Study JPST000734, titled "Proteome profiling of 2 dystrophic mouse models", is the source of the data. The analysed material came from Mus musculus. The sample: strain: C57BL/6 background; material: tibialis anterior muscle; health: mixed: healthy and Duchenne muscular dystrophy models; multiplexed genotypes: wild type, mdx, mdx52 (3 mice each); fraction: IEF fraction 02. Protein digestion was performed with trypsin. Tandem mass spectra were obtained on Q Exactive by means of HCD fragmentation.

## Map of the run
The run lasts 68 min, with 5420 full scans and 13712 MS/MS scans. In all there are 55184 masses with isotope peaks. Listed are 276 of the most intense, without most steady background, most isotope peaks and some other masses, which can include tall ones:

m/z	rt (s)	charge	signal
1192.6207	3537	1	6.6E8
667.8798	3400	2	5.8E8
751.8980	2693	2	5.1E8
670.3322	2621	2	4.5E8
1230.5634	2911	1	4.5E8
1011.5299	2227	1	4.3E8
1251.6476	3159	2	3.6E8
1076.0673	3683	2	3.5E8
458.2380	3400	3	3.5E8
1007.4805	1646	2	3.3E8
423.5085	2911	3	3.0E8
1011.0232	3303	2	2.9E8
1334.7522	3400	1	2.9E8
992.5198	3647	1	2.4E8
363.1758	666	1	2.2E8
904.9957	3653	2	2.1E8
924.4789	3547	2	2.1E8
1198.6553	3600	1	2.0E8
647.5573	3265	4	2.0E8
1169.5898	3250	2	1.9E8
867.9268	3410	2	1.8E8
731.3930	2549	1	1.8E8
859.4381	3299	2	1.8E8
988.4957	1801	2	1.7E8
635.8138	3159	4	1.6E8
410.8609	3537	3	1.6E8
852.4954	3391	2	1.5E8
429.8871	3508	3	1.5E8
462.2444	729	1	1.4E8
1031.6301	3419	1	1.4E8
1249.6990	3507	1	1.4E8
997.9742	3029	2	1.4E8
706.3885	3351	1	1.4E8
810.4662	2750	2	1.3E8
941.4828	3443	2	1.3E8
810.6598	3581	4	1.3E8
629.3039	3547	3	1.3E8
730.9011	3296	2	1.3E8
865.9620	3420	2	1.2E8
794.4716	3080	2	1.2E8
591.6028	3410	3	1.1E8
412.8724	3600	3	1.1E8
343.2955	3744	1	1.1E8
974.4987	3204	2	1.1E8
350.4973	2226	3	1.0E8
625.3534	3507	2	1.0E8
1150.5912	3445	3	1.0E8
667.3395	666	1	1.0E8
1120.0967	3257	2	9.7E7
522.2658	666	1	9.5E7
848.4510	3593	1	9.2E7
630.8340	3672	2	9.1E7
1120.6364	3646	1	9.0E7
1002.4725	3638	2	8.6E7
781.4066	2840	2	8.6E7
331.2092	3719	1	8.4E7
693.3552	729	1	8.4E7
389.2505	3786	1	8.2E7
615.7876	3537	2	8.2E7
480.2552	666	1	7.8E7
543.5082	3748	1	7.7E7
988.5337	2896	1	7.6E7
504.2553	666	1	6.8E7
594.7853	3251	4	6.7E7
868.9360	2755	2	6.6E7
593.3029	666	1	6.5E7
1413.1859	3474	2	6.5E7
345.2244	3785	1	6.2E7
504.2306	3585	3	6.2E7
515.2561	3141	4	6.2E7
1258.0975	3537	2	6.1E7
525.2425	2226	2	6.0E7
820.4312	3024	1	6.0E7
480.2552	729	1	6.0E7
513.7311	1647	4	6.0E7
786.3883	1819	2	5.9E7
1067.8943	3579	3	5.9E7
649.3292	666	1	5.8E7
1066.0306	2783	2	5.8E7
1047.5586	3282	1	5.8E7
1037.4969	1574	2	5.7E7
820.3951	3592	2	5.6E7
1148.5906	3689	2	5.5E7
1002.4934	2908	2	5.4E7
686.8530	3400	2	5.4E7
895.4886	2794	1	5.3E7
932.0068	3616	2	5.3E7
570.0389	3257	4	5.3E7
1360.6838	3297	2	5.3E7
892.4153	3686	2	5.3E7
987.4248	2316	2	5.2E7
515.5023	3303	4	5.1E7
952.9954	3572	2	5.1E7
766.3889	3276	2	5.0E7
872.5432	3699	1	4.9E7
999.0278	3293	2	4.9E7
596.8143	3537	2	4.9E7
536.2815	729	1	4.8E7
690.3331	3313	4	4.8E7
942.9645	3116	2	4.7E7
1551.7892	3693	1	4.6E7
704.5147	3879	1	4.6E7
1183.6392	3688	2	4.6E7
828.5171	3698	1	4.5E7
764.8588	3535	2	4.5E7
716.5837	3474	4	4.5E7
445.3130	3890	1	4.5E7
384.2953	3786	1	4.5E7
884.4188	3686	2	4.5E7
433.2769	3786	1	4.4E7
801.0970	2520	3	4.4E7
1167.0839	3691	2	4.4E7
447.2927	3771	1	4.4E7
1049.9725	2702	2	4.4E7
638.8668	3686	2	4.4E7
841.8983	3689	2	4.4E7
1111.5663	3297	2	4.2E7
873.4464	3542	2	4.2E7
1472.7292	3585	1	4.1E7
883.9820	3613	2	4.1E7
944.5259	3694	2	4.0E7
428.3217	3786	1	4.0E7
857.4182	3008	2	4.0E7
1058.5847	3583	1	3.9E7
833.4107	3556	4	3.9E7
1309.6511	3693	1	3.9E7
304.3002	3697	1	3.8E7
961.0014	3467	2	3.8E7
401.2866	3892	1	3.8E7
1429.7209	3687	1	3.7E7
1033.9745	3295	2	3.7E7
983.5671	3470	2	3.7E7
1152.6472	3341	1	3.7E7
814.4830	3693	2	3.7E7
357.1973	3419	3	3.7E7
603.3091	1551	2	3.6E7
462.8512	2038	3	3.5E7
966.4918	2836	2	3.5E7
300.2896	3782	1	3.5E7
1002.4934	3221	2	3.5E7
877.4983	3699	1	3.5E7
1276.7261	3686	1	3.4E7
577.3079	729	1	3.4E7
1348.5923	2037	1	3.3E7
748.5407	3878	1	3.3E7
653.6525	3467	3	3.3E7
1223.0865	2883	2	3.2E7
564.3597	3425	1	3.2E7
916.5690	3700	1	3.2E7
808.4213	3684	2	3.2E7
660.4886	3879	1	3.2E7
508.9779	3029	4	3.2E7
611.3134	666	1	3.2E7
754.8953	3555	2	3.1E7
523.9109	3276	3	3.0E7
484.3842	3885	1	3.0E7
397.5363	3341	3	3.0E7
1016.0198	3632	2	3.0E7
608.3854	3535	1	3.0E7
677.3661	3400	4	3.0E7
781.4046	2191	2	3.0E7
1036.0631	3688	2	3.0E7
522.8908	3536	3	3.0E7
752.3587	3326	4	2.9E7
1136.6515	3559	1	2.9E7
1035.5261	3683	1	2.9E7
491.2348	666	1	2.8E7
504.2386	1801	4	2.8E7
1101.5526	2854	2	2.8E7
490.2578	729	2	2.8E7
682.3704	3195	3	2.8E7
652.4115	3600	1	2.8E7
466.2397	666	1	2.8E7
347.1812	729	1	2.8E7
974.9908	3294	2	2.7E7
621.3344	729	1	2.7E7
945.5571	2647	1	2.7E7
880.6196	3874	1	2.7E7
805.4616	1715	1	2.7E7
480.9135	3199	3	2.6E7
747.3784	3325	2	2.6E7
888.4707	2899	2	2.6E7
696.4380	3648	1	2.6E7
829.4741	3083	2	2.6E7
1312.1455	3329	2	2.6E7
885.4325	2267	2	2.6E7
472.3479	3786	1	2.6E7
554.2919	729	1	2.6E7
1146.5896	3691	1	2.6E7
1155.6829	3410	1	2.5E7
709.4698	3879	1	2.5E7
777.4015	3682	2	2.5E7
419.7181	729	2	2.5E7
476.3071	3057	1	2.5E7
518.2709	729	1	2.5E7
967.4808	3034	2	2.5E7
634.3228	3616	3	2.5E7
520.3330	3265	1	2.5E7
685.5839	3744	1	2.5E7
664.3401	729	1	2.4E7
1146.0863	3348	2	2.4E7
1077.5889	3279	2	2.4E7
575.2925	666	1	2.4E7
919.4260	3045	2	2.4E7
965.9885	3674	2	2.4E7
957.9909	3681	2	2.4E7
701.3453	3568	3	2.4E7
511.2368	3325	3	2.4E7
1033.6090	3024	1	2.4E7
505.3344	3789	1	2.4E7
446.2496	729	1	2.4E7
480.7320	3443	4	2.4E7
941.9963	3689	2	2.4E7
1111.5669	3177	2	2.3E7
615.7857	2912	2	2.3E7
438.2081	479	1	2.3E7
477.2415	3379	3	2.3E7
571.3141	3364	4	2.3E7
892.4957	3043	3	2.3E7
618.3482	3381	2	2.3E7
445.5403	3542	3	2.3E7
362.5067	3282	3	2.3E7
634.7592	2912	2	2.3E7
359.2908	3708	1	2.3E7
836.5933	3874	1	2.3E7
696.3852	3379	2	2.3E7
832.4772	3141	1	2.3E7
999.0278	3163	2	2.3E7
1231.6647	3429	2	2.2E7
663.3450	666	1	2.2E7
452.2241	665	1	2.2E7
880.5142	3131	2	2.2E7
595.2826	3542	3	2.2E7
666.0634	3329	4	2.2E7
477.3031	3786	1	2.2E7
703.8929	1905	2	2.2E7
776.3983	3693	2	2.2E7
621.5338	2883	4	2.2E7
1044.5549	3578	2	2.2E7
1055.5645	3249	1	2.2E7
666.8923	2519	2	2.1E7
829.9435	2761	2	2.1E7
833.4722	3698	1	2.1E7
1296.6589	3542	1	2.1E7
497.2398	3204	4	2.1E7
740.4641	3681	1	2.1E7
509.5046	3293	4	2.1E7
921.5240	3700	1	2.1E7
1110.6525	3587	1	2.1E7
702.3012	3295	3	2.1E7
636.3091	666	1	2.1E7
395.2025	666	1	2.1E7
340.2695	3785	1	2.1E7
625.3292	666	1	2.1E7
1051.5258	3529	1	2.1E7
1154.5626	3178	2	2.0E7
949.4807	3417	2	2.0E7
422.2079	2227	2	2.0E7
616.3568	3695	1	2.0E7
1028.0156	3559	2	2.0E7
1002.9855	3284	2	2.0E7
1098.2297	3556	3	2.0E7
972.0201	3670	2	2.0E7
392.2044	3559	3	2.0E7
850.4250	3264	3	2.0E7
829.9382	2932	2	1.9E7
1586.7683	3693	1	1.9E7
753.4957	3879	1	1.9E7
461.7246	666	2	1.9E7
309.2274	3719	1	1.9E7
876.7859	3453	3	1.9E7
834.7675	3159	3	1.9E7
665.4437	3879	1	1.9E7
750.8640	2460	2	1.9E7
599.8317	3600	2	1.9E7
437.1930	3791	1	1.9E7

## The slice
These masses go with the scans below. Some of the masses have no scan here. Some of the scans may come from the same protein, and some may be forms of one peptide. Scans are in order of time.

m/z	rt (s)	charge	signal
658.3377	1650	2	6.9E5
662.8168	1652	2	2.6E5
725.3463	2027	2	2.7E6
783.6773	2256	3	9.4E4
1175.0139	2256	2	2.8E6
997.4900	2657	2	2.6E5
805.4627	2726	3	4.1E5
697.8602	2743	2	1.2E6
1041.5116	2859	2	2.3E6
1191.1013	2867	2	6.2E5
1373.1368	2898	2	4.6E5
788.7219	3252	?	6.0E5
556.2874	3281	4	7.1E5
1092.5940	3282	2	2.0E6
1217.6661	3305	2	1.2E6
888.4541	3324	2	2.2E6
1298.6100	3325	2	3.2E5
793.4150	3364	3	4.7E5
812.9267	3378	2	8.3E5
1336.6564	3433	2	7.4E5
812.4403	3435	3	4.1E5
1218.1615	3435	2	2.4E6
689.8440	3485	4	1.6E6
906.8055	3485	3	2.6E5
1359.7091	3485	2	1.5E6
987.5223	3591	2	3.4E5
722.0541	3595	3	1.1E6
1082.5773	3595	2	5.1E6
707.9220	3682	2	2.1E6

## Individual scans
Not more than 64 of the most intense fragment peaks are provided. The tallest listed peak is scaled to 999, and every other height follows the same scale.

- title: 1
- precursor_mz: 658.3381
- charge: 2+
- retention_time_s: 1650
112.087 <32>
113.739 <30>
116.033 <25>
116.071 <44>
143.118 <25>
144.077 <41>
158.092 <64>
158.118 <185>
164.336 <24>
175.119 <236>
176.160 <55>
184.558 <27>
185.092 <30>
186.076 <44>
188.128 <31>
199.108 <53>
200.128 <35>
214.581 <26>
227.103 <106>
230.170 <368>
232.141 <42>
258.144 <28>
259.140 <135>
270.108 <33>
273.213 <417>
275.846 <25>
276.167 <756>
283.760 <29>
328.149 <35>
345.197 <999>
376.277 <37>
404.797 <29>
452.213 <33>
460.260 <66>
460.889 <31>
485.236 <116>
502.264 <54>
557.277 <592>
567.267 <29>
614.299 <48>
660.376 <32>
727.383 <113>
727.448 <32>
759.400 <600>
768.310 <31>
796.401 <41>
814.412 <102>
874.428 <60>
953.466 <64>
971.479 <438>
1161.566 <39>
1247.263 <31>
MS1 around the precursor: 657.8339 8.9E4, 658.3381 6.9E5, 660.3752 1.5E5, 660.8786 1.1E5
Ranked matches:
  [TMT6plex]-DPN[Deamidated]GLSPETR - high
Fragment annotation:
Imm-R-NH3 112.087
y1-NH3+ 158.092
y1+ 175.119
internal SP 185.092
internal PE-CO 199.108
internal PE 227.103
cleaved tag 230.170
internal GLS 258.144
y2-NH3+ 259.140
internal PN[Deamidated]G 270.108
y2+ 276.167
internal PET 328.149
b1+ 345.197
y4-NH3+ 485.236
y4+ 502.264
b3+ 557.277
b4+ 614.299
b5+ 727.383
y7+ 759.400
b6-H2O+ 796.401
b6+ 814.412
y8+ 874.428
y9-H2O+ 953.466
y9+ 971.479

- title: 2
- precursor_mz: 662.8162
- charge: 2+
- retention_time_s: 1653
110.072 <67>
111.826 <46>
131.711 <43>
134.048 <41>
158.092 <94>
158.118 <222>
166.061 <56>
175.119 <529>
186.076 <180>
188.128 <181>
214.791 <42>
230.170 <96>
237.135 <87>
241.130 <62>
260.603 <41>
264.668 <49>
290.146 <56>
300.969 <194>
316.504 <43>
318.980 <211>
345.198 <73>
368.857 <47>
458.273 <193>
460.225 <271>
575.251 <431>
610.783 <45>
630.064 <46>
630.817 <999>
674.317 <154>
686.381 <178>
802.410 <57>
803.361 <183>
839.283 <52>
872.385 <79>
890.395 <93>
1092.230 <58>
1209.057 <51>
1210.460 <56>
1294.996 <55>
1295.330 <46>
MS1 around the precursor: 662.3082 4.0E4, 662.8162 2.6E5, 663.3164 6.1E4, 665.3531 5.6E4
Ranked matches:
  [TMT6plex]-DDDVESIM[Oxidation]R - high
Fragment annotation:
y1-NH3+ 158.092
y1+ 175.119
cleaved tag 230.170
b1+ 345.198
y4-CH4SO+ 458.273
b2+ 460.225
b3+ 575.251
prec-CH4SO++ 630.817
b4+ 674.317
y6-CH4SO+ 686.381
b5+ 803.361
b6-H2O+ 872.385
b6+ 890.395

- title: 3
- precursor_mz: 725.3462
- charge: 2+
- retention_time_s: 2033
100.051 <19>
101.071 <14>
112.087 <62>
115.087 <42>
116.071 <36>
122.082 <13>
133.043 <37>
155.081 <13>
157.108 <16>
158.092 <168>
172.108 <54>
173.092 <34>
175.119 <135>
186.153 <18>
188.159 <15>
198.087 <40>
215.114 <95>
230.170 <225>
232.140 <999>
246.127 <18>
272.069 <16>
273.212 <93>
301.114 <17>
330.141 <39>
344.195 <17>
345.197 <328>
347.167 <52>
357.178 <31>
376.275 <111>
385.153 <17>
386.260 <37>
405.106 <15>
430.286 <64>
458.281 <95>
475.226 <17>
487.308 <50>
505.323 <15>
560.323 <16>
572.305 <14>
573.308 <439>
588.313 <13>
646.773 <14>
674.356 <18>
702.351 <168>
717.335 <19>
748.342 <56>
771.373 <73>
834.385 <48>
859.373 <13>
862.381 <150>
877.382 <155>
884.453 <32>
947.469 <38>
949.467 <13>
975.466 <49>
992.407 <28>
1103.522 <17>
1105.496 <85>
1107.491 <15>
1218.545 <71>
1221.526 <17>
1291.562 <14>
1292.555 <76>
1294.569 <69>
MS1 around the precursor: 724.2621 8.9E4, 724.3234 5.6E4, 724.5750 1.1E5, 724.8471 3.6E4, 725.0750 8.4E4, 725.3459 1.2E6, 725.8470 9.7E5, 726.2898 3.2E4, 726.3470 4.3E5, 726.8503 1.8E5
Ranked matches:
  [TMT6plex]-DIDEC[Carbamidomethyl]LQN[Deamidated]GR - high
Fragment annotation:
Imm-Q 101.071
Imm-R-NH3 112.087
Imm-C(cam) 133.043
y1-H2O+ 157.108
y1-NH3+ 158.092
y1+ 175.119
y2-NH3+ 215.114
cleaved tag 230.170
y2+ 232.140
internal QN[Deamidated]G 301.114
y3-NH3+ 330.141
b1+ 345.197
y3+ 347.167
internal LQN[Deamidated] 357.178
internal DEC[Carbamidomethyl] 405.106
a2+ 430.286
b2+ 458.281
y4+ 475.226
b3+ 573.308
y5+ 588.313
a4+ 674.356
b4+ 702.351
y6+ 748.342
a5+ 834.385
y7-H2O+ 859.373
b5+ 862.381
y7+ 877.382
a6+ 947.469
b6+ 975.466
y8+ 992.407
b7+ 1103.522
y9+ 1105.496
b8+ 1218.545

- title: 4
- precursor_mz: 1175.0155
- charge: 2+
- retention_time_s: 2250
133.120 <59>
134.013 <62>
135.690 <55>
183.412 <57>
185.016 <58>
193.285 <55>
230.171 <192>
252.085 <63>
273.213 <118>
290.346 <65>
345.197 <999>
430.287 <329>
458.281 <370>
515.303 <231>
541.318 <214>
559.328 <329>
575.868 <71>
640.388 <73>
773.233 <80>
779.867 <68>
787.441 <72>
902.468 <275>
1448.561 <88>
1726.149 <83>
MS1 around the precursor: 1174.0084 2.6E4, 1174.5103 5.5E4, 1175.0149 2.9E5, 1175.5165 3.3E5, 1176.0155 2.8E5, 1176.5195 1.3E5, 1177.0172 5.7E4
Ranked matches:
  [TMT6plex]-DLTVEDTGEYSC[Carbamidomethyl]TC[Carbamidomethyl]GQER - fairly high
Fragment annotation:
cleaved tag 230.171
b1+ 345.197
a2+ 430.287
b2+ 458.281
b3-H2O+ 541.318
b3+ 559.328
b4-H2O+ 640.388
b5+ 787.441
b6+ 902.468

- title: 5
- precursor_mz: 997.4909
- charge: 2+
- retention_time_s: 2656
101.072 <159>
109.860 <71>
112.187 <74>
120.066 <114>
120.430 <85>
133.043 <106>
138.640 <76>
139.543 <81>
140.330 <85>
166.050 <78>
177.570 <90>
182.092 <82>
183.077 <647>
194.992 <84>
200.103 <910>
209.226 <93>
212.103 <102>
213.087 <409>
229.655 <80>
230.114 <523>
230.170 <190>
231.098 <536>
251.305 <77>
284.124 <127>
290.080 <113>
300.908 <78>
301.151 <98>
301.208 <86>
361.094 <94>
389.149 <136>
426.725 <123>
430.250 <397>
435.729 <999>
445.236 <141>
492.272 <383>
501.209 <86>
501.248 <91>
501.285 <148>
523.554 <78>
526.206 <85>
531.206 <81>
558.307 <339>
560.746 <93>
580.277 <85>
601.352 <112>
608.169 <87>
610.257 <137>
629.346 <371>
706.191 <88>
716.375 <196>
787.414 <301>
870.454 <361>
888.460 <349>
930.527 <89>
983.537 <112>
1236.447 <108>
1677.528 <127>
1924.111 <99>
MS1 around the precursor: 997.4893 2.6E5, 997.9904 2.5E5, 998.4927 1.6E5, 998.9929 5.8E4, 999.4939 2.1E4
Ranked matches:
  [TMT6plex]-AEAGASATLSC[Carbamidomethyl]EVAQAQT - high
Fragment annotation:
Imm-Q 101.072
y1+ 120.066
Imm-C(cam) 133.043
internal AGA 200.103
y2-H2O+ 230.114
cleaved tag 230.170
y2-NH3+ 231.098
y3-H2O+ 301.151
b1+ 301.208
internal C[Carbamidomethyl]EV 389.149
b2+ 430.250
b3+ 501.285
b4+ 558.307
a5+ 601.352
b5+ 629.346
b6+ 716.375
b7+ 787.414
b8-H2O+ 870.454
b8+ 888.460
b9-H2O+ 983.537

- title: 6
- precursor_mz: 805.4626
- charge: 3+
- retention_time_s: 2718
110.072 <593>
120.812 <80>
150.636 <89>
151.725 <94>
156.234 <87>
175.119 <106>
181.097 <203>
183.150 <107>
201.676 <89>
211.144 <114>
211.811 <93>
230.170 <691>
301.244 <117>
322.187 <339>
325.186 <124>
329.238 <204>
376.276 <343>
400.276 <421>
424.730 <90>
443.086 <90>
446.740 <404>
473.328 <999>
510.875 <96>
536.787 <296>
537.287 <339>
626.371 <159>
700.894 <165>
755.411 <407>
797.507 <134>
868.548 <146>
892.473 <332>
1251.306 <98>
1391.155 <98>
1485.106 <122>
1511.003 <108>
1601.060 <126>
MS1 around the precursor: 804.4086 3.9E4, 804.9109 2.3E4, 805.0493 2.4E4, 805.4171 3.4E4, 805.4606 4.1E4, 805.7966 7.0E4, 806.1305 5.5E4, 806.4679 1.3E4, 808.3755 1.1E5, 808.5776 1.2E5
Ranked matches:
  [TMT6plex]-VAPEEHPTLLTEAPLNPK[TMT6plex] - high
Fragment annotation:
Imm-H 110.072
internal PL-CO 183.150
internal PL 211.144
cleaved tag 230.170
a1+ 301.244
internal PLN 325.186
b1+ 329.238
y1+ 376.276
b2+ 400.276
b6++ 446.740
y2+ 473.328
b8-H2O++ 536.787
b8-H2O++ isotope 537.287
b4+ 626.371
b5+ 755.411
y5+ 797.507
y6+ 868.548
b6+ 892.473

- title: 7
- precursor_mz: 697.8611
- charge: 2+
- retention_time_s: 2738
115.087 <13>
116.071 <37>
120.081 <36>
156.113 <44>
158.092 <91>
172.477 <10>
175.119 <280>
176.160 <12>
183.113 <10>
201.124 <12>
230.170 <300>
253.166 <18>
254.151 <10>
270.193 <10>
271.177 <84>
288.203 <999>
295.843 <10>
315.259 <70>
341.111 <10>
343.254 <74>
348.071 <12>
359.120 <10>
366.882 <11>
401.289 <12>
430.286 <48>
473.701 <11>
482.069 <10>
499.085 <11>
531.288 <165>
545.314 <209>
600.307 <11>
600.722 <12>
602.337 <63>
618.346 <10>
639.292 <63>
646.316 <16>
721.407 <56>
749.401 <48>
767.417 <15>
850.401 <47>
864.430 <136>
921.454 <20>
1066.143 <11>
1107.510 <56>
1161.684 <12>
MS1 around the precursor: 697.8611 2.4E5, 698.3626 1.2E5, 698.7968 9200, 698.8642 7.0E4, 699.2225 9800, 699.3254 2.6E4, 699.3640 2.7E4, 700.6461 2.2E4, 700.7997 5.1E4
Ranked matches:
  [TMT6plex]-LSDGFN[Deamidated]GADLR - high
Fragment annotation:
Imm-F 120.081
y1-NH3+ 158.092
y1+ 175.119
cleaved tag 230.170
y2-H2O+ 270.193
y2-NH3+ 271.177
y2+ 288.203
a1+ 315.259
b1+ 343.254
internal N[Deamidated]GAD 359.120
b2+ 430.286
y5+ 531.288
b3+ 545.314
b4+ 602.337
y6+ 646.316
a5+ 721.407
b5+ 749.401
y8+ 850.401
b6+ 864.430
b7+ 921.454
b9+ 1107.510

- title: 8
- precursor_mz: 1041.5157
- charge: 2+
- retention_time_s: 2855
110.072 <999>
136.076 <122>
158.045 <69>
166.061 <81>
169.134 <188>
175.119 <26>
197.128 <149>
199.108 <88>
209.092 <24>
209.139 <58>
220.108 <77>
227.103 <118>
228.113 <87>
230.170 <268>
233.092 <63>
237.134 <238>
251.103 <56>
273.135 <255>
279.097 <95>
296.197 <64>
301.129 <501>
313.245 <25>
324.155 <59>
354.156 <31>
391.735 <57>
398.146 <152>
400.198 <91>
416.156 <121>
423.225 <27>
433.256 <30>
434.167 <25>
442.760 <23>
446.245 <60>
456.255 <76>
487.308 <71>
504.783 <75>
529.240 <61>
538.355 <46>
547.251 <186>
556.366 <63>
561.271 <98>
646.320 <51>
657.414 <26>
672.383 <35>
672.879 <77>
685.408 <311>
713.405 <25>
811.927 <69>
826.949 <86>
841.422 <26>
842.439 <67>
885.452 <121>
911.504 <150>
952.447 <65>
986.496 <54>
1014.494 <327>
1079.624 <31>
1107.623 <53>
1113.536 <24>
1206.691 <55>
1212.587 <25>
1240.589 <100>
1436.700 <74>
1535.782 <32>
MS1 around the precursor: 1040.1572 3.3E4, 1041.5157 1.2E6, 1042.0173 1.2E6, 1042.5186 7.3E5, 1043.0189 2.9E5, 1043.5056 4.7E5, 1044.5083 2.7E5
Ranked matches:
  [TMT6plex]-GGDPTK[Succinyl]EPEPVVHYDI - low
Fragment annotation:
Imm-H 110.072
Imm-Y 136.076
cleaved tag 230.170
internal PVV 296.197
internal PEP 324.155
internal VHY 400.198
internal HYD 416.156
internal PEPV 423.225
internal PVVH 433.256
y4-H2O+ 529.240
y4+ 547.251
y5+ 646.320
y7+ 842.439
b6+ 885.452
a7+ 986.496
b7+ 1014.494
a9+ 1212.587
b9+ 1240.589
b11+ 1436.700
b12+ 1535.782

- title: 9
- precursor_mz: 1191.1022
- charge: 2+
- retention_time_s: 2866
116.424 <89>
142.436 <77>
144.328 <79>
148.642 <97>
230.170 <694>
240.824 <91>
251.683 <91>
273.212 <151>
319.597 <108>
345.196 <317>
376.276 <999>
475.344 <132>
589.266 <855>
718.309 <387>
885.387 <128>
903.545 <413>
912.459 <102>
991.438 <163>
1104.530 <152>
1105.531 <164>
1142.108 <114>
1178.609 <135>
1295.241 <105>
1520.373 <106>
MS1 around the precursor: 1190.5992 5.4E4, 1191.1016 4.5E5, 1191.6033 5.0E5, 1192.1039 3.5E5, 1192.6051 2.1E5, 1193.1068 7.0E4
Ranked matches:
  [TMT6plex]-DEDETTALVC[Carbamidomethyl]DNGSGLVK[TMT6plex] - high
Fragment annotation:
cleaved tag 230.170
b1+ 345.196
y1+ 376.276
y2+ 475.344
b3+ 589.266
b4+ 718.309
y7+ 903.545
b7+ 991.438
b8+ 1104.530
b8+ isotope 1105.531
y9+ 1178.609

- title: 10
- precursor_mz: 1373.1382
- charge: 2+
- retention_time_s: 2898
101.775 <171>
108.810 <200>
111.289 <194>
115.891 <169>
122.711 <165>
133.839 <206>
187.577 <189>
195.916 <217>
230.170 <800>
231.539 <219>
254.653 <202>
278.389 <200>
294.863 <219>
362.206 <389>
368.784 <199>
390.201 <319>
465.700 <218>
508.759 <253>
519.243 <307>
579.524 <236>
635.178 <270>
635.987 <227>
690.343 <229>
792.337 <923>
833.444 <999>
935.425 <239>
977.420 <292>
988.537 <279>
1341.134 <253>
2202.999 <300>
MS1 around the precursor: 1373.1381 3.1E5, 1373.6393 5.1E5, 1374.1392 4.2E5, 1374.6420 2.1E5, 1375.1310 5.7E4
Ranked matches:
  [TMT6plex]-C[Carbamidomethyl]ETGDQGVYVC[Carbamidomethyl]DALDAQTSASLR - low
Fragment annotation:
cleaved tag 230.170
a1+ 362.206
b1+ 390.201
b2+ 519.243
b5+ 792.337
y8+ 833.444
b7+ 977.420

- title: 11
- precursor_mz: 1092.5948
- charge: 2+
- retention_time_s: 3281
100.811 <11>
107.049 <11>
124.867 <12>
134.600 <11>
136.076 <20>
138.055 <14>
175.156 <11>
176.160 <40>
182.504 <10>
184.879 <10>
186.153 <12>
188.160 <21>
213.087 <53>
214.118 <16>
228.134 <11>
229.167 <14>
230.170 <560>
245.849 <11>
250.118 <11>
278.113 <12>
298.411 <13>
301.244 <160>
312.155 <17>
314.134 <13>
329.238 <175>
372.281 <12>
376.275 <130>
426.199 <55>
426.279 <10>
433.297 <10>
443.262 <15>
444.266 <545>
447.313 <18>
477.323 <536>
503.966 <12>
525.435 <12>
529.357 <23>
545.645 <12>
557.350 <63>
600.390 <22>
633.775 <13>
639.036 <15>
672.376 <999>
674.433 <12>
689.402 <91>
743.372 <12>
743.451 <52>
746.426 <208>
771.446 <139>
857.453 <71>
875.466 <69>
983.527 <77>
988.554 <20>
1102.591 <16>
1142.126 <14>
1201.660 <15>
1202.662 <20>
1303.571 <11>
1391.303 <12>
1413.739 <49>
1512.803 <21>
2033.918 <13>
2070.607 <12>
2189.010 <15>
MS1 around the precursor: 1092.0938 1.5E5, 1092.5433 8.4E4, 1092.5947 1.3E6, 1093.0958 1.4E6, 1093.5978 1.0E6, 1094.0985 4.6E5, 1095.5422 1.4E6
Ranked matches:
  [TMT6plex]-VDIDVPDVNIEGPDTK[TMT6plex] - high
Fragment annotation:
internal PD 213.087
internal VN 214.118
internal NI 228.134
cleaved tag 230.170
a1+ 301.244
internal DVP 312.155
internal PDT 314.134
b1+ 329.238
y1+ 376.275
internal PDVN 426.199
b2+ 444.266
y2+ 477.323
a3+ 529.357
b3+ 557.350
b4+ 672.376
y4+ 689.402
a5+ 743.451
y5+ 746.426
b5+ 771.446
y6-H2O+ 857.453
y6+ 875.466
b7+ 983.527
y7+ 988.554
y8+ 1102.591
y9+ 1201.660
y9+ isotope 1202.662
y11+ 1413.739
y12+ 1512.803

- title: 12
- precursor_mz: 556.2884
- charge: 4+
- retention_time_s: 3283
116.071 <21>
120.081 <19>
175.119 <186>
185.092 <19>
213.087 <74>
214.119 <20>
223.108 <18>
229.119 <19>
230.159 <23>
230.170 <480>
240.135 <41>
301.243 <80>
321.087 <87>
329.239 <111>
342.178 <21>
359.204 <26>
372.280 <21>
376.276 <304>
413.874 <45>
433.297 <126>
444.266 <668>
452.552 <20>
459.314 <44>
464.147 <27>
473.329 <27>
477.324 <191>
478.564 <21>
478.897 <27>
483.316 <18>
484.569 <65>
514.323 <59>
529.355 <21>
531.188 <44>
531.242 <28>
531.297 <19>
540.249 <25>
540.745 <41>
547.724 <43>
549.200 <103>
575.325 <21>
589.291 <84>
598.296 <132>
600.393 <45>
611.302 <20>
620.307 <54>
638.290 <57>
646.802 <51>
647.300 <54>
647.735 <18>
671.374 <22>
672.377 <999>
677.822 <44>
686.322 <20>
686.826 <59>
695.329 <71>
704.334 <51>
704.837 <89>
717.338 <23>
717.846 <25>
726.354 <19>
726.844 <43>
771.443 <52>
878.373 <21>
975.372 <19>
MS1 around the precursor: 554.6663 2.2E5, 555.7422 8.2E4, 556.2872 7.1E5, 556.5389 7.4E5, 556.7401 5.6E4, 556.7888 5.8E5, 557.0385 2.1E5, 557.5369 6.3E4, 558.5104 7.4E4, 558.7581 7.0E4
Against scan 11, this peptide measures about 37.95 Da heavier. Recurring here: scan 11's b1+, b2+, b4+, b5+, y1+ and y2+.
Ranked matches:
  [TMT6plex]-VDIDVPDVNIEGPDTK[TMT6plex] + a calcium ion in place of two protons (+37.947 Da) (site open) - fairly high
Fragment annotation:
internal PD-CO 185.092
internal PD 213.087
internal VN 214.119
internal DI 229.119
y2-H2O++ 230.159
cleaved tag 230.170
a1+ 301.243
b1+ 329.239
y1+ 376.276
b2+ 444.266
y2-H2O+ 459.314
y2+ 477.324
a3+ 529.355
y3-NH3+ 575.325
y9-H2O++ 611.302
y9++ 620.307
b4+ 672.377
y10++ 677.822
y11-H2O++ 717.338
y11-H2O++ isotope 717.846
y11++ 726.354
b5+ 771.443

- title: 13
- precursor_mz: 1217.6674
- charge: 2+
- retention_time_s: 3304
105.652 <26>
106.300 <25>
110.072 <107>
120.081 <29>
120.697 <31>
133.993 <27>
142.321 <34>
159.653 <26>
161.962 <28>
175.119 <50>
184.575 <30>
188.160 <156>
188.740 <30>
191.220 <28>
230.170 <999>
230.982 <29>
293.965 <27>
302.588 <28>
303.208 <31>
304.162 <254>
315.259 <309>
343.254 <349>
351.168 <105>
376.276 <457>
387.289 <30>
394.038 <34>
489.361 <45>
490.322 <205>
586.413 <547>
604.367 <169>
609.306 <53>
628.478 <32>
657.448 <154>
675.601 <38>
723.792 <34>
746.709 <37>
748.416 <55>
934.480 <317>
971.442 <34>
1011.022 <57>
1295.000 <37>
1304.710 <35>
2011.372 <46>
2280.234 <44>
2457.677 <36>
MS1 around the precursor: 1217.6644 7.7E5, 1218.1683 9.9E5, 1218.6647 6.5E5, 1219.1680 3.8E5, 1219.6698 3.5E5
Ranked matches:
  [TMT6plex]-IFNSGADLSGITEENAPLK[TMT6plex] - high
Fragment annotation:
Imm-F 120.081
cleaved tag 230.170
a1+ 315.259
b1+ 343.254
y1+ 376.276
y2+ 489.361
b2+ 490.322
y3+ 586.413
b3+ 604.367
y4+ 657.448
b5+ 748.416
b7+ 934.480
b11+ 1304.710

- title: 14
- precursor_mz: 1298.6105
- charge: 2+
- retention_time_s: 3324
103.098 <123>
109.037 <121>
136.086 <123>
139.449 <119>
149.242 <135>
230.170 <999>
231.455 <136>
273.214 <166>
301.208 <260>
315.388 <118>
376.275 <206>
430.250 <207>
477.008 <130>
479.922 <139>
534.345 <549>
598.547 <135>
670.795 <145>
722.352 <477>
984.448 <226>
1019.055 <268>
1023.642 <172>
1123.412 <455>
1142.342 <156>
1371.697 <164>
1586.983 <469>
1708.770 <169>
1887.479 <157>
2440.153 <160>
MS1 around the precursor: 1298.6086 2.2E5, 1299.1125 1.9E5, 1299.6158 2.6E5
Ranked matches:
  [TMT6plex]-AEYEFDSPYWDDISDSAK[TMT6plex] - fairly high
Fragment annotation:
cleaved tag 230.170
a1+ 273.214
b1+ 301.208
y1+ 376.275
b2+ 430.250
y3+ 534.345
b4+ 722.352
b6+ 984.448

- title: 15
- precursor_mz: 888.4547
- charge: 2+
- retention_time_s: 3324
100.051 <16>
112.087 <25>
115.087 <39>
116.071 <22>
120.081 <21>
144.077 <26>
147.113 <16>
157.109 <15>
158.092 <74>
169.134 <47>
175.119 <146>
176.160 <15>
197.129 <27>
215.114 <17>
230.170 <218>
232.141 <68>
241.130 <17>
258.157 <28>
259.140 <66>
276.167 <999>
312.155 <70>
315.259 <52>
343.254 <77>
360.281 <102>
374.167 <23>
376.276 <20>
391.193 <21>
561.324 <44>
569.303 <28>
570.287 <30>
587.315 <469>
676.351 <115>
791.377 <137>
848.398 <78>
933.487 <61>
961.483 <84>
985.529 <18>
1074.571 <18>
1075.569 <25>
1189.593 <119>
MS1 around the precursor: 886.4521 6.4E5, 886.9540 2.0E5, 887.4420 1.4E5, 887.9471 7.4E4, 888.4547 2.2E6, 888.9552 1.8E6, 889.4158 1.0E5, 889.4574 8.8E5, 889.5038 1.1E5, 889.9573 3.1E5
Ranked matches:
  [TMT6plex]-LW[Dioxidation]DDGIIDPVDTR - fairly high
Fragment annotation:
Imm-R-NH3 112.087
y1-H2O+ 157.109
y1-NH3+ 158.092
internal PV-CO 169.134
y1+ 175.119
internal PV 197.129
cleaved tag 230.170
y2-H2O+ 258.157
y2-NH3+ 259.140
y2+ 276.167
internal DPV 312.155
a1+ 315.259
b1+ 343.254
y3-NH3+ 374.167
y3+ 391.193
b2+ 561.324
y5-H2O+ 569.303
y5-NH3+ 570.287
y5+ 587.315
b3+ 676.351
b4+ 791.377
b5+ 848.398
a6+ 933.487
b6+ 961.483
y9+ 985.529
b7+ 1074.571
b8+ 1189.593

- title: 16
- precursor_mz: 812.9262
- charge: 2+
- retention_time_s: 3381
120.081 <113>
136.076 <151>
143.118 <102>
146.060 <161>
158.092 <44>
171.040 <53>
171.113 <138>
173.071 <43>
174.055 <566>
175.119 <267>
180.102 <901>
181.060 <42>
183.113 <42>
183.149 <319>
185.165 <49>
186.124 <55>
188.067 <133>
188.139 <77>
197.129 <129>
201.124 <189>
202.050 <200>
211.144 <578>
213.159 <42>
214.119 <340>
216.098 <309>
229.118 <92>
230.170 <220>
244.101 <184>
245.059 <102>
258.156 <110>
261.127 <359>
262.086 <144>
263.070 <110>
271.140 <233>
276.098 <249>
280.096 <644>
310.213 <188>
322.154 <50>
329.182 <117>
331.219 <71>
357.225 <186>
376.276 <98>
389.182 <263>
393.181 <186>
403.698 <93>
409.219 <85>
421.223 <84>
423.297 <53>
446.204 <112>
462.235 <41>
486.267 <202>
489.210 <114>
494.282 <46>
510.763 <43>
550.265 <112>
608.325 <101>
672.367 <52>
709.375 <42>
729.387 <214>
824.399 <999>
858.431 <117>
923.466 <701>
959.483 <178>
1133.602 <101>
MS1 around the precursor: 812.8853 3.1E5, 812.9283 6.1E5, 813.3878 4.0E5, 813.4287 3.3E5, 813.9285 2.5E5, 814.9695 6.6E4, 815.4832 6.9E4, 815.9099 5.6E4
Ranked matches:
  [TMT6plex]-TYNTDVPLVLM[Oxidation]N - high
Fragment annotation:
Imm-Y 136.076
y2-CH4SO+ 216.098
cleaved tag 230.170
y2-H2O+ 262.086
y2-NH3+ 263.070
y2+ 280.096
internal VPL 310.213
y3-CH4SO+ 329.182
b1+ 331.219
y3+ 393.181
internal PLVL 423.297
b2+ 494.282
b3+ 608.325
b4+ 709.375
b5+ 824.399
b6+ 923.466
b8+ 1133.602

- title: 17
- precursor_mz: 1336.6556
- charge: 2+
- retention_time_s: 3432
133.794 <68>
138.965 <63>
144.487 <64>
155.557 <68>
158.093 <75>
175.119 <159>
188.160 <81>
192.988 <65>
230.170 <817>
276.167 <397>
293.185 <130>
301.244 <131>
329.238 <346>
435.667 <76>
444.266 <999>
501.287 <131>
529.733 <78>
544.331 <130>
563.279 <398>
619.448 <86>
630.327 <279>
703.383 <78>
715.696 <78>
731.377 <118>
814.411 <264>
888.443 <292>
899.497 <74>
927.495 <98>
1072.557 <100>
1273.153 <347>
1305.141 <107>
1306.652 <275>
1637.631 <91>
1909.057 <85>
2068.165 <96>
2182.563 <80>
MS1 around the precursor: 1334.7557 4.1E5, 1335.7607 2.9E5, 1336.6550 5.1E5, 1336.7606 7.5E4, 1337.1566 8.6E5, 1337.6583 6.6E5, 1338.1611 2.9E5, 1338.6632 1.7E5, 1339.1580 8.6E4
Ranked matches:
  [TMT6plex]-VDGETM[Oxidation]IIM[Oxidation]DSFALPVEGTETR - high
Fragment annotation:
y1-NH3+ 158.093
y1+ 175.119
cleaved tag 230.170
y2+ 276.167
a1+ 301.244
b1+ 329.238
b2+ 444.266
b3+ 501.287
y5+ 563.279
b4+ 630.327
a5+ 703.383
b5+ 731.377
b6-CH4SO+ 814.411
y8+ 888.443
b7-CH4SO+ 927.495
y10+ 1072.557
y12+ 1306.652

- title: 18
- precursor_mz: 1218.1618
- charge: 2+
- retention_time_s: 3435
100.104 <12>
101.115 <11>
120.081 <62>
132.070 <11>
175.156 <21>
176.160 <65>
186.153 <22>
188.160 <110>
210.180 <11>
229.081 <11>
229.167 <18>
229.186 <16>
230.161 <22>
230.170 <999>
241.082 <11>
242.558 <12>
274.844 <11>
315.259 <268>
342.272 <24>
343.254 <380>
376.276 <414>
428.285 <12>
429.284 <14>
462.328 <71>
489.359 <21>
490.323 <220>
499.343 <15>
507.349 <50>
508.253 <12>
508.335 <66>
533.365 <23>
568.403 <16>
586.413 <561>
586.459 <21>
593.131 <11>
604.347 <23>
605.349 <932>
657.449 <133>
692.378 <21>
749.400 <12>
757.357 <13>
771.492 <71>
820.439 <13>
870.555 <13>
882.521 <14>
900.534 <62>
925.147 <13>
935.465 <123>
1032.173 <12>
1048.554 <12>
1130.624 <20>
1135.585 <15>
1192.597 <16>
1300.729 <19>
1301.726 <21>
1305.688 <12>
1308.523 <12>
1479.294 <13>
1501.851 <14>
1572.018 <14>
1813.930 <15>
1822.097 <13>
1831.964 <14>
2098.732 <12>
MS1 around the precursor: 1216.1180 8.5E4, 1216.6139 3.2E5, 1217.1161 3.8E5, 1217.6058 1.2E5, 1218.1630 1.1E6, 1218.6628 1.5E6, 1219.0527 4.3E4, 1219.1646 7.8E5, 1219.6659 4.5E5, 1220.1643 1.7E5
Relative to scan 13, this peptide measures about 0.99 Da heavier. Shared peaks include scan 13's b1+, b2+, y1+, y2+, y3+ and y4+. Moved by the same mass: that scan's b3+ to 605.349, b5+ to 749.400, b7+ to 935.465, b11+ to 1305.688.
Ranked matches:
  [TMT6plex]-IFN[Deamidated]SGADLSGITEENAPLK[TMT6plex] - high
Fragment annotation:
Imm-F 120.081
cleaved tag 230.170
a1+ 315.259
b1+ 343.254
y1+ 376.276
a2+ 462.328
y2+ 489.359
b2+ 490.323
y3-H2O+ 568.403
y3+ 586.413
b3+ 605.349
y4+ 657.449
b4+ 692.378
b5+ 749.400
y5+ 771.492
b6+ 820.439
y6-H2O+ 882.521
y6+ 900.534
b7+ 935.465
b8+ 1048.554
y8+ 1130.624
b9+ 1135.585
b10+ 1192.597
y10+ 1300.729
y10+ isotope 1301.726
b11+ 1305.688
y16-NH3+ 1813.930

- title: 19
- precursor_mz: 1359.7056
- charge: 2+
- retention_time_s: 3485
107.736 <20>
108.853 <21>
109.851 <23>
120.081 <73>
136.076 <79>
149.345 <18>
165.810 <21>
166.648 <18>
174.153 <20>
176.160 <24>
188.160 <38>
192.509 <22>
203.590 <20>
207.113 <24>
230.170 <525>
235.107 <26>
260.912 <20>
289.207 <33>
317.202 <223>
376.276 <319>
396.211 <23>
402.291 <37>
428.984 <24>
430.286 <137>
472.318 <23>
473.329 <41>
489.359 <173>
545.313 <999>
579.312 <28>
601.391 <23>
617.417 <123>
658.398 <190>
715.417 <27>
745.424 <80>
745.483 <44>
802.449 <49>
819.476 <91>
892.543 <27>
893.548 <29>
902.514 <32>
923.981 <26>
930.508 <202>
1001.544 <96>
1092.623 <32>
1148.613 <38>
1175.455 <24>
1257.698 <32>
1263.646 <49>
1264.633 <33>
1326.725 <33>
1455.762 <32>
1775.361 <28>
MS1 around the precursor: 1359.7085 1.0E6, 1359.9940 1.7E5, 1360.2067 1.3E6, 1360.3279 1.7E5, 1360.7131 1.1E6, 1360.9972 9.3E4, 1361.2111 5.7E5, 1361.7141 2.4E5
Ranked matches:
  [TMT6plex]-SLDLSGQAFDEAYAEFQQLK[TMT6plex] - high
Fragment annotation:
Imm-F 120.081
Imm-Y 136.076
internal AY-CO 207.113
cleaved tag 230.170
internal AY 235.107
a1+ 289.207
b1+ 317.202
y1+ 376.276
a2+ 402.291
b2+ 430.286
y2+ 489.359
b3+ 545.313
y3+ 617.417
b4+ 658.398
b5+ 745.424
y4+ 745.483
b6+ 802.449
y5+ 892.543
y5+ isotope 893.548
a7+ 902.514
b7+ 930.508
b8+ 1001.544
y7+ 1092.623
b9+ 1148.613
b10+ 1263.646
y9+ 1326.725
y10+ 1455.762

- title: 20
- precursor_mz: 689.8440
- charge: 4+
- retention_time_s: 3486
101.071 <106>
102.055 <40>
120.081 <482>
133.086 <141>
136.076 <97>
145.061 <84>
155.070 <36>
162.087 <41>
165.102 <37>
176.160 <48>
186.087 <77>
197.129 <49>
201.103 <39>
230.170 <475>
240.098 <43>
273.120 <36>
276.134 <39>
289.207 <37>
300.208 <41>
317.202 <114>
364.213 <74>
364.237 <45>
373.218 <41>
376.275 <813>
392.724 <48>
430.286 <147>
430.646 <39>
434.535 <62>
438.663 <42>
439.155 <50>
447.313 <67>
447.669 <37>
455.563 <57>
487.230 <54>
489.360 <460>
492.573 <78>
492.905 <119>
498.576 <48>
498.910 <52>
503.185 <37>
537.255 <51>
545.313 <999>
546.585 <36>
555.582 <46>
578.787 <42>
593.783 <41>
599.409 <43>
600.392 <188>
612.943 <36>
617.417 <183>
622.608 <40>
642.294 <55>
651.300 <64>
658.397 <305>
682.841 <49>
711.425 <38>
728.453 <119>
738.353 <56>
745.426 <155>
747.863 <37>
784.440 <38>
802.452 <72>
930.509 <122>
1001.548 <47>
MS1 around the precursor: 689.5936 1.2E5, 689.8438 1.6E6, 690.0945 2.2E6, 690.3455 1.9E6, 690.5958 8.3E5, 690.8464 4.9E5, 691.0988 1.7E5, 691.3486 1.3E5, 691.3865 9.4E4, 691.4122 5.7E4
Compared with scan 19, this peptide measures about 37.95 Da heavier. Shared peaks include scan 19's b4+, b5+, b6+, b7+, b8+, y1+, y2+ and y3+.
Ranked matches:
  [TMT6plex]-SLDLSGQAFDEAYAEFQQLK[TMT6plex], carrying a calcium ion in place of two protons (+37.947 Da) at an undetermined site - fairly high
Fragment annotation:
Imm-Q 101.071
Imm-E 102.055
Imm-F 120.081
Imm-Y 136.076
internal SG 145.061
internal GQ 186.087
cleaved tag 230.170
internal SGQ 273.120
internal FQ 276.134
a1+ 289.207
b1+ 317.202
y1+ 376.275
b2+ 430.286
y2+ 489.360
b3+ 545.313
y3-H2O+ 599.409
y3-NH3+ 600.392
y3+ 617.417
b4+ 658.397
y9++ 682.841
y4-NH3+ 728.453
y10-H2O++ 738.353
b5+ 745.426
b6-H2O+ 784.440
b6+ 802.452
b7+ 930.509
b8+ 1001.548

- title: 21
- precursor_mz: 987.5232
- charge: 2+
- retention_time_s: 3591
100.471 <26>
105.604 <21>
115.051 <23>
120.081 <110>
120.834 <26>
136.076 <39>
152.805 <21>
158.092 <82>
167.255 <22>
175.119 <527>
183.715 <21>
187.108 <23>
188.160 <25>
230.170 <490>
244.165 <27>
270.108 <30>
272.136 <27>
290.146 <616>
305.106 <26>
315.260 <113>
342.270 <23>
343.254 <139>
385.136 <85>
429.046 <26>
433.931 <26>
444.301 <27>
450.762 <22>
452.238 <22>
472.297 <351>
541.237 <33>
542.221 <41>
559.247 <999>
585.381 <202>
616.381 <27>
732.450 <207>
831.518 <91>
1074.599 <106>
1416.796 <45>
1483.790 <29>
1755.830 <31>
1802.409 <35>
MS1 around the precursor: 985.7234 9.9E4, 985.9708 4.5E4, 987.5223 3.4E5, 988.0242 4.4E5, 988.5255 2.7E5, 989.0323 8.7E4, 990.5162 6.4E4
Ranked matches:
  [TMT6plex]-IELFVGGELIDPGDDR - high
Fragment annotation:
internal GG 115.051
Imm-F 120.081
y1-NH3+ 158.092
y1+ 175.119
cleaved tag 230.170
internal DPG 270.108
y2-H2O+ 272.136
y2+ 290.146
a1+ 315.260
b1+ 343.254
internal DPGD 385.136
a2+ 444.301
b2+ 472.297
y5-H2O+ 541.237
y5-NH3+ 542.221
y5+ 559.247
b3+ 585.381
b4+ 732.450
b5+ 831.518
b8+ 1074.599

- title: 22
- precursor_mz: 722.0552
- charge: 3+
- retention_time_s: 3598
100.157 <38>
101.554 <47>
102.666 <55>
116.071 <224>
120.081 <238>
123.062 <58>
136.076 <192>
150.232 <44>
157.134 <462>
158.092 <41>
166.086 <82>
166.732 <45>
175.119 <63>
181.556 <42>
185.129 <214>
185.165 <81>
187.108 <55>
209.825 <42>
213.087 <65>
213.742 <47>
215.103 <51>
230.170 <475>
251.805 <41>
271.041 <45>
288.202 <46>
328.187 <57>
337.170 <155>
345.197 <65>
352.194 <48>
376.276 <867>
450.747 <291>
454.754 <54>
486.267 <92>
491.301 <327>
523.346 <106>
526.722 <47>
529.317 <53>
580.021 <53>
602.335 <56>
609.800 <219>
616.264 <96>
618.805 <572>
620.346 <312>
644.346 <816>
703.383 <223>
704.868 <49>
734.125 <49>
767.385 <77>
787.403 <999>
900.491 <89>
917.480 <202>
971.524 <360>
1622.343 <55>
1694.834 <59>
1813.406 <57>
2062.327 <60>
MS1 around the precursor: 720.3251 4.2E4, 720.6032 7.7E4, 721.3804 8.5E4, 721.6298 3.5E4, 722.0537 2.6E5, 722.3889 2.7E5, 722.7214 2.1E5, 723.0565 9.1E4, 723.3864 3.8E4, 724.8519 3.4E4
Ranked matches:
  [TMT6plex]-DLADE[Methyl]LALVDVM[Oxidation]EDK[TMT6plex] - fairly high
Fragment annotation:
internal LA-CO 157.134
internal LA 185.129
internal VD-CO 187.108
internal VD 215.103
cleaved tag 230.170
internal E[Methyl]LA 328.187
b1+ 345.197
y1+ 376.276
y2+ 491.301
b3+ 529.317
y3-H2O+ 602.335
y3+ 620.346
b4+ 644.346
y4-CH4SO+ 703.383
y4+ 767.385
b5+ 787.403
b6+ 900.491
y6-CH4SO+ 917.480
b7+ 971.524

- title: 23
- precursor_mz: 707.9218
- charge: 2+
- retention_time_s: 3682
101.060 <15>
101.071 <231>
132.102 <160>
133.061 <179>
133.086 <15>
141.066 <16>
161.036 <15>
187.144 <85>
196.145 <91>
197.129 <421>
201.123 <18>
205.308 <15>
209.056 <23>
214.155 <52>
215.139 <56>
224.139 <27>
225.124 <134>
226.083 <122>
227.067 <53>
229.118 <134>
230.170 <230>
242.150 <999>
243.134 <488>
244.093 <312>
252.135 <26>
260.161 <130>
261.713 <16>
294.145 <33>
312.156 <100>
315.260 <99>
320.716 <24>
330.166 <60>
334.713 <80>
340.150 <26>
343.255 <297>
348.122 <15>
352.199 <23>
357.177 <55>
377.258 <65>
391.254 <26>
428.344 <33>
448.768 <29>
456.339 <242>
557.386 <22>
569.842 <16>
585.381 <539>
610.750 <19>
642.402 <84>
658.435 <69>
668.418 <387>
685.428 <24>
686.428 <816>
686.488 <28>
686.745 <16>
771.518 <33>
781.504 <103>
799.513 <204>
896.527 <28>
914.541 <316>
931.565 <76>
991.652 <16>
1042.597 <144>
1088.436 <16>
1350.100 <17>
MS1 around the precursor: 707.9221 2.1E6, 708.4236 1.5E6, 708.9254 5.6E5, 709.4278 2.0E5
Ranked matches:
  [TMT6plex]-LLETIDQLQL - high
Fragment annotation:
Imm-Q 101.071
y1+ 132.102
internal TI-CO 187.144
internal TI-H2O 197.129
internal ID-CO 201.123
internal TI 215.139
internal ID 229.118
cleaved tag 230.170
y2-H2O+ 242.150
y2-NH3+ 243.134
internal DQ 244.093
y2+ 260.161
internal TID-H2O 312.156
a1+ 315.260
internal TID 330.166
b1+ 343.255
internal IDQ 357.177
a2+ 428.344
b2+ 456.339
a3+ 557.386
b3+ 585.381
a4+ 658.435
b4-H2O+ 668.418
b4+ 686.428
a5+ 771.518
b5-H2O+ 781.504
b5+ 799.513
b6-H2O+ 896.527
b6+ 914.541
b7+ 1042.597

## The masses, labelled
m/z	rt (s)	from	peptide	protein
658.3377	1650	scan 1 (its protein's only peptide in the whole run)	[TMT6plex]-DPN[Deamidated]GLSPETR	Rbp4 (rests on one peptide)
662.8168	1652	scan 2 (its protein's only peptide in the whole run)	[TMT6plex]-DDDVESIM[Oxidation]R	Myo18b (rests on one peptide)
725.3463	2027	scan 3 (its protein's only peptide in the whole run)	[TMT6plex]-DIDEC[Carbamidomethyl]LQN[Deamidated]GR	Fbn1 (rests on one peptide)
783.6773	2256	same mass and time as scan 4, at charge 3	[TMT6plex]-DLTVEDTGEYSC[Carbamidomethyl]TC[Carbamidomethyl]GQER	Obscn
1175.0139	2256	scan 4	[TMT6plex]-DLTVEDTGEYSC[Carbamidomethyl]TC[Carbamidomethyl]GQER	Obscn
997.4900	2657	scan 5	[TMT6plex]-AEAGASATLSC[Carbamidomethyl]EVAQAQT	Obscn
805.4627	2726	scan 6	[TMT6plex]-VAPEEHPTLLTEAPLNPK[TMT6plex]	Acta1 (or a close relative)
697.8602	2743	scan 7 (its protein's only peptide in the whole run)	[TMT6plex]-LSDGFN[Deamidated]GADLR	Psmc6 (rests on one peptide)
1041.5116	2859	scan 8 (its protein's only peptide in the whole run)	[TMT6plex]-GGDPTK[Succinyl]EPEPVVHYDI (only a guess)	Ndufb8, if the peptide is right (rests on one peptide)
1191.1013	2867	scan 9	[TMT6plex]-DEDETTALVC[Carbamidomethyl]DNGSGLVK[TMT6plex]	Acta1
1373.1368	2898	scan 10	[TMT6plex]-C[Carbamidomethyl]ETGDQGVYVC[Carbamidomethyl]DALDAQTSASLR (uncertain)	Obscn, if the peptide is right
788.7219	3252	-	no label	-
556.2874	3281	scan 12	[TMT6plex]-VDIDVPDVNIEGPDTK[TMT6plex] and a calcium ion in place of two protons (+37.947 Da), position not fixed by the fragments	Ahnak
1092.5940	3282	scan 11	[TMT6plex]-VDIDVPDVNIEGPDTK[TMT6plex]	Ahnak
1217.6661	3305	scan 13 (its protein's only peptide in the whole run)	[TMT6plex]-IFNSGADLSGITEENAPLK[TMT6plex]	Serpina1e (rests on one peptide)
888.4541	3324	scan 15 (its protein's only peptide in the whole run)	[TMT6plex]-LW[Dioxidation]DDGIIDPVDTR	Mccc2 (rests on one peptide)
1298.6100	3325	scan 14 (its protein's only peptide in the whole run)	[TMT6plex]-AEYEFDSPYWDDISDSAK[TMT6plex]	Camk1 (or a close relative) (rests on one peptide)
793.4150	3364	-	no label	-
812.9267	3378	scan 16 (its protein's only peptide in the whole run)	[TMT6plex]-TYNTDVPLVLM[Oxidation]N	Ugp2 (rests on one peptide)
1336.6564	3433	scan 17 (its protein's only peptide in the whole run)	[TMT6plex]-VDGETM[Oxidation]IIM[Oxidation]DSFALPVEGTETR	Cops5 (rests on one peptide)
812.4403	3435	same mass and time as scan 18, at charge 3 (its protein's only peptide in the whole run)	[TMT6plex]-IFN[Deamidated]SGADLSGITEENAPLK[TMT6plex]	Serpina1e (rests on one peptide)
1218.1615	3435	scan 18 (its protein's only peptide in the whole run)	[TMT6plex]-IFN[Deamidated]SGADLSGITEENAPLK[TMT6plex]	Serpina1e (rests on one peptide)
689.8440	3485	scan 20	[TMT6plex]-SLDLSGQAFDEAYAEFQQLK[TMT6plex] and a calcium ion in place of two protons (+37.947 Da), position not fixed by the fragments	Myom2
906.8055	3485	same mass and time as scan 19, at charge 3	[TMT6plex]-SLDLSGQAFDEAYAEFQQLK[TMT6plex]	Myom2
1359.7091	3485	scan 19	[TMT6plex]-SLDLSGQAFDEAYAEFQQLK[TMT6plex]	Myom2
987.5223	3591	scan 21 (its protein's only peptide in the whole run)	[TMT6plex]-IELFVGGELIDPGDDR	Usp9x (rests on one peptide)
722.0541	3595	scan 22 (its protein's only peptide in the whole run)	[TMT6plex]-DLADE[Methyl]LALVDVM[Oxidation]EDK[TMT6plex]	Ldha (rests on one peptide)
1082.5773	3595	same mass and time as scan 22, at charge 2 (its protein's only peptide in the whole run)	[TMT6plex]-DLADE[Methyl]LALVDVM[Oxidation]EDK[TMT6plex]	Ldha (rests on one peptide)
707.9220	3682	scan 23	[TMT6plex]-LLETIDQLQL	Actn3

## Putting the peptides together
- Scans 4 and 5: 2 peptides of Obscurin (Obscn, A2AAJ9). These scans cover residues 967-984 and 4806-4823 of its 8886 residues. Scan 10 may belong here too.
- Scans 6 and 9: 2 peptides of Actin, alpha skeletal muscle (Acta1, P68134). These scans cover residues 3-20 and 98-115 of its 377 residues. 1 of the peptides could also come from a close relative.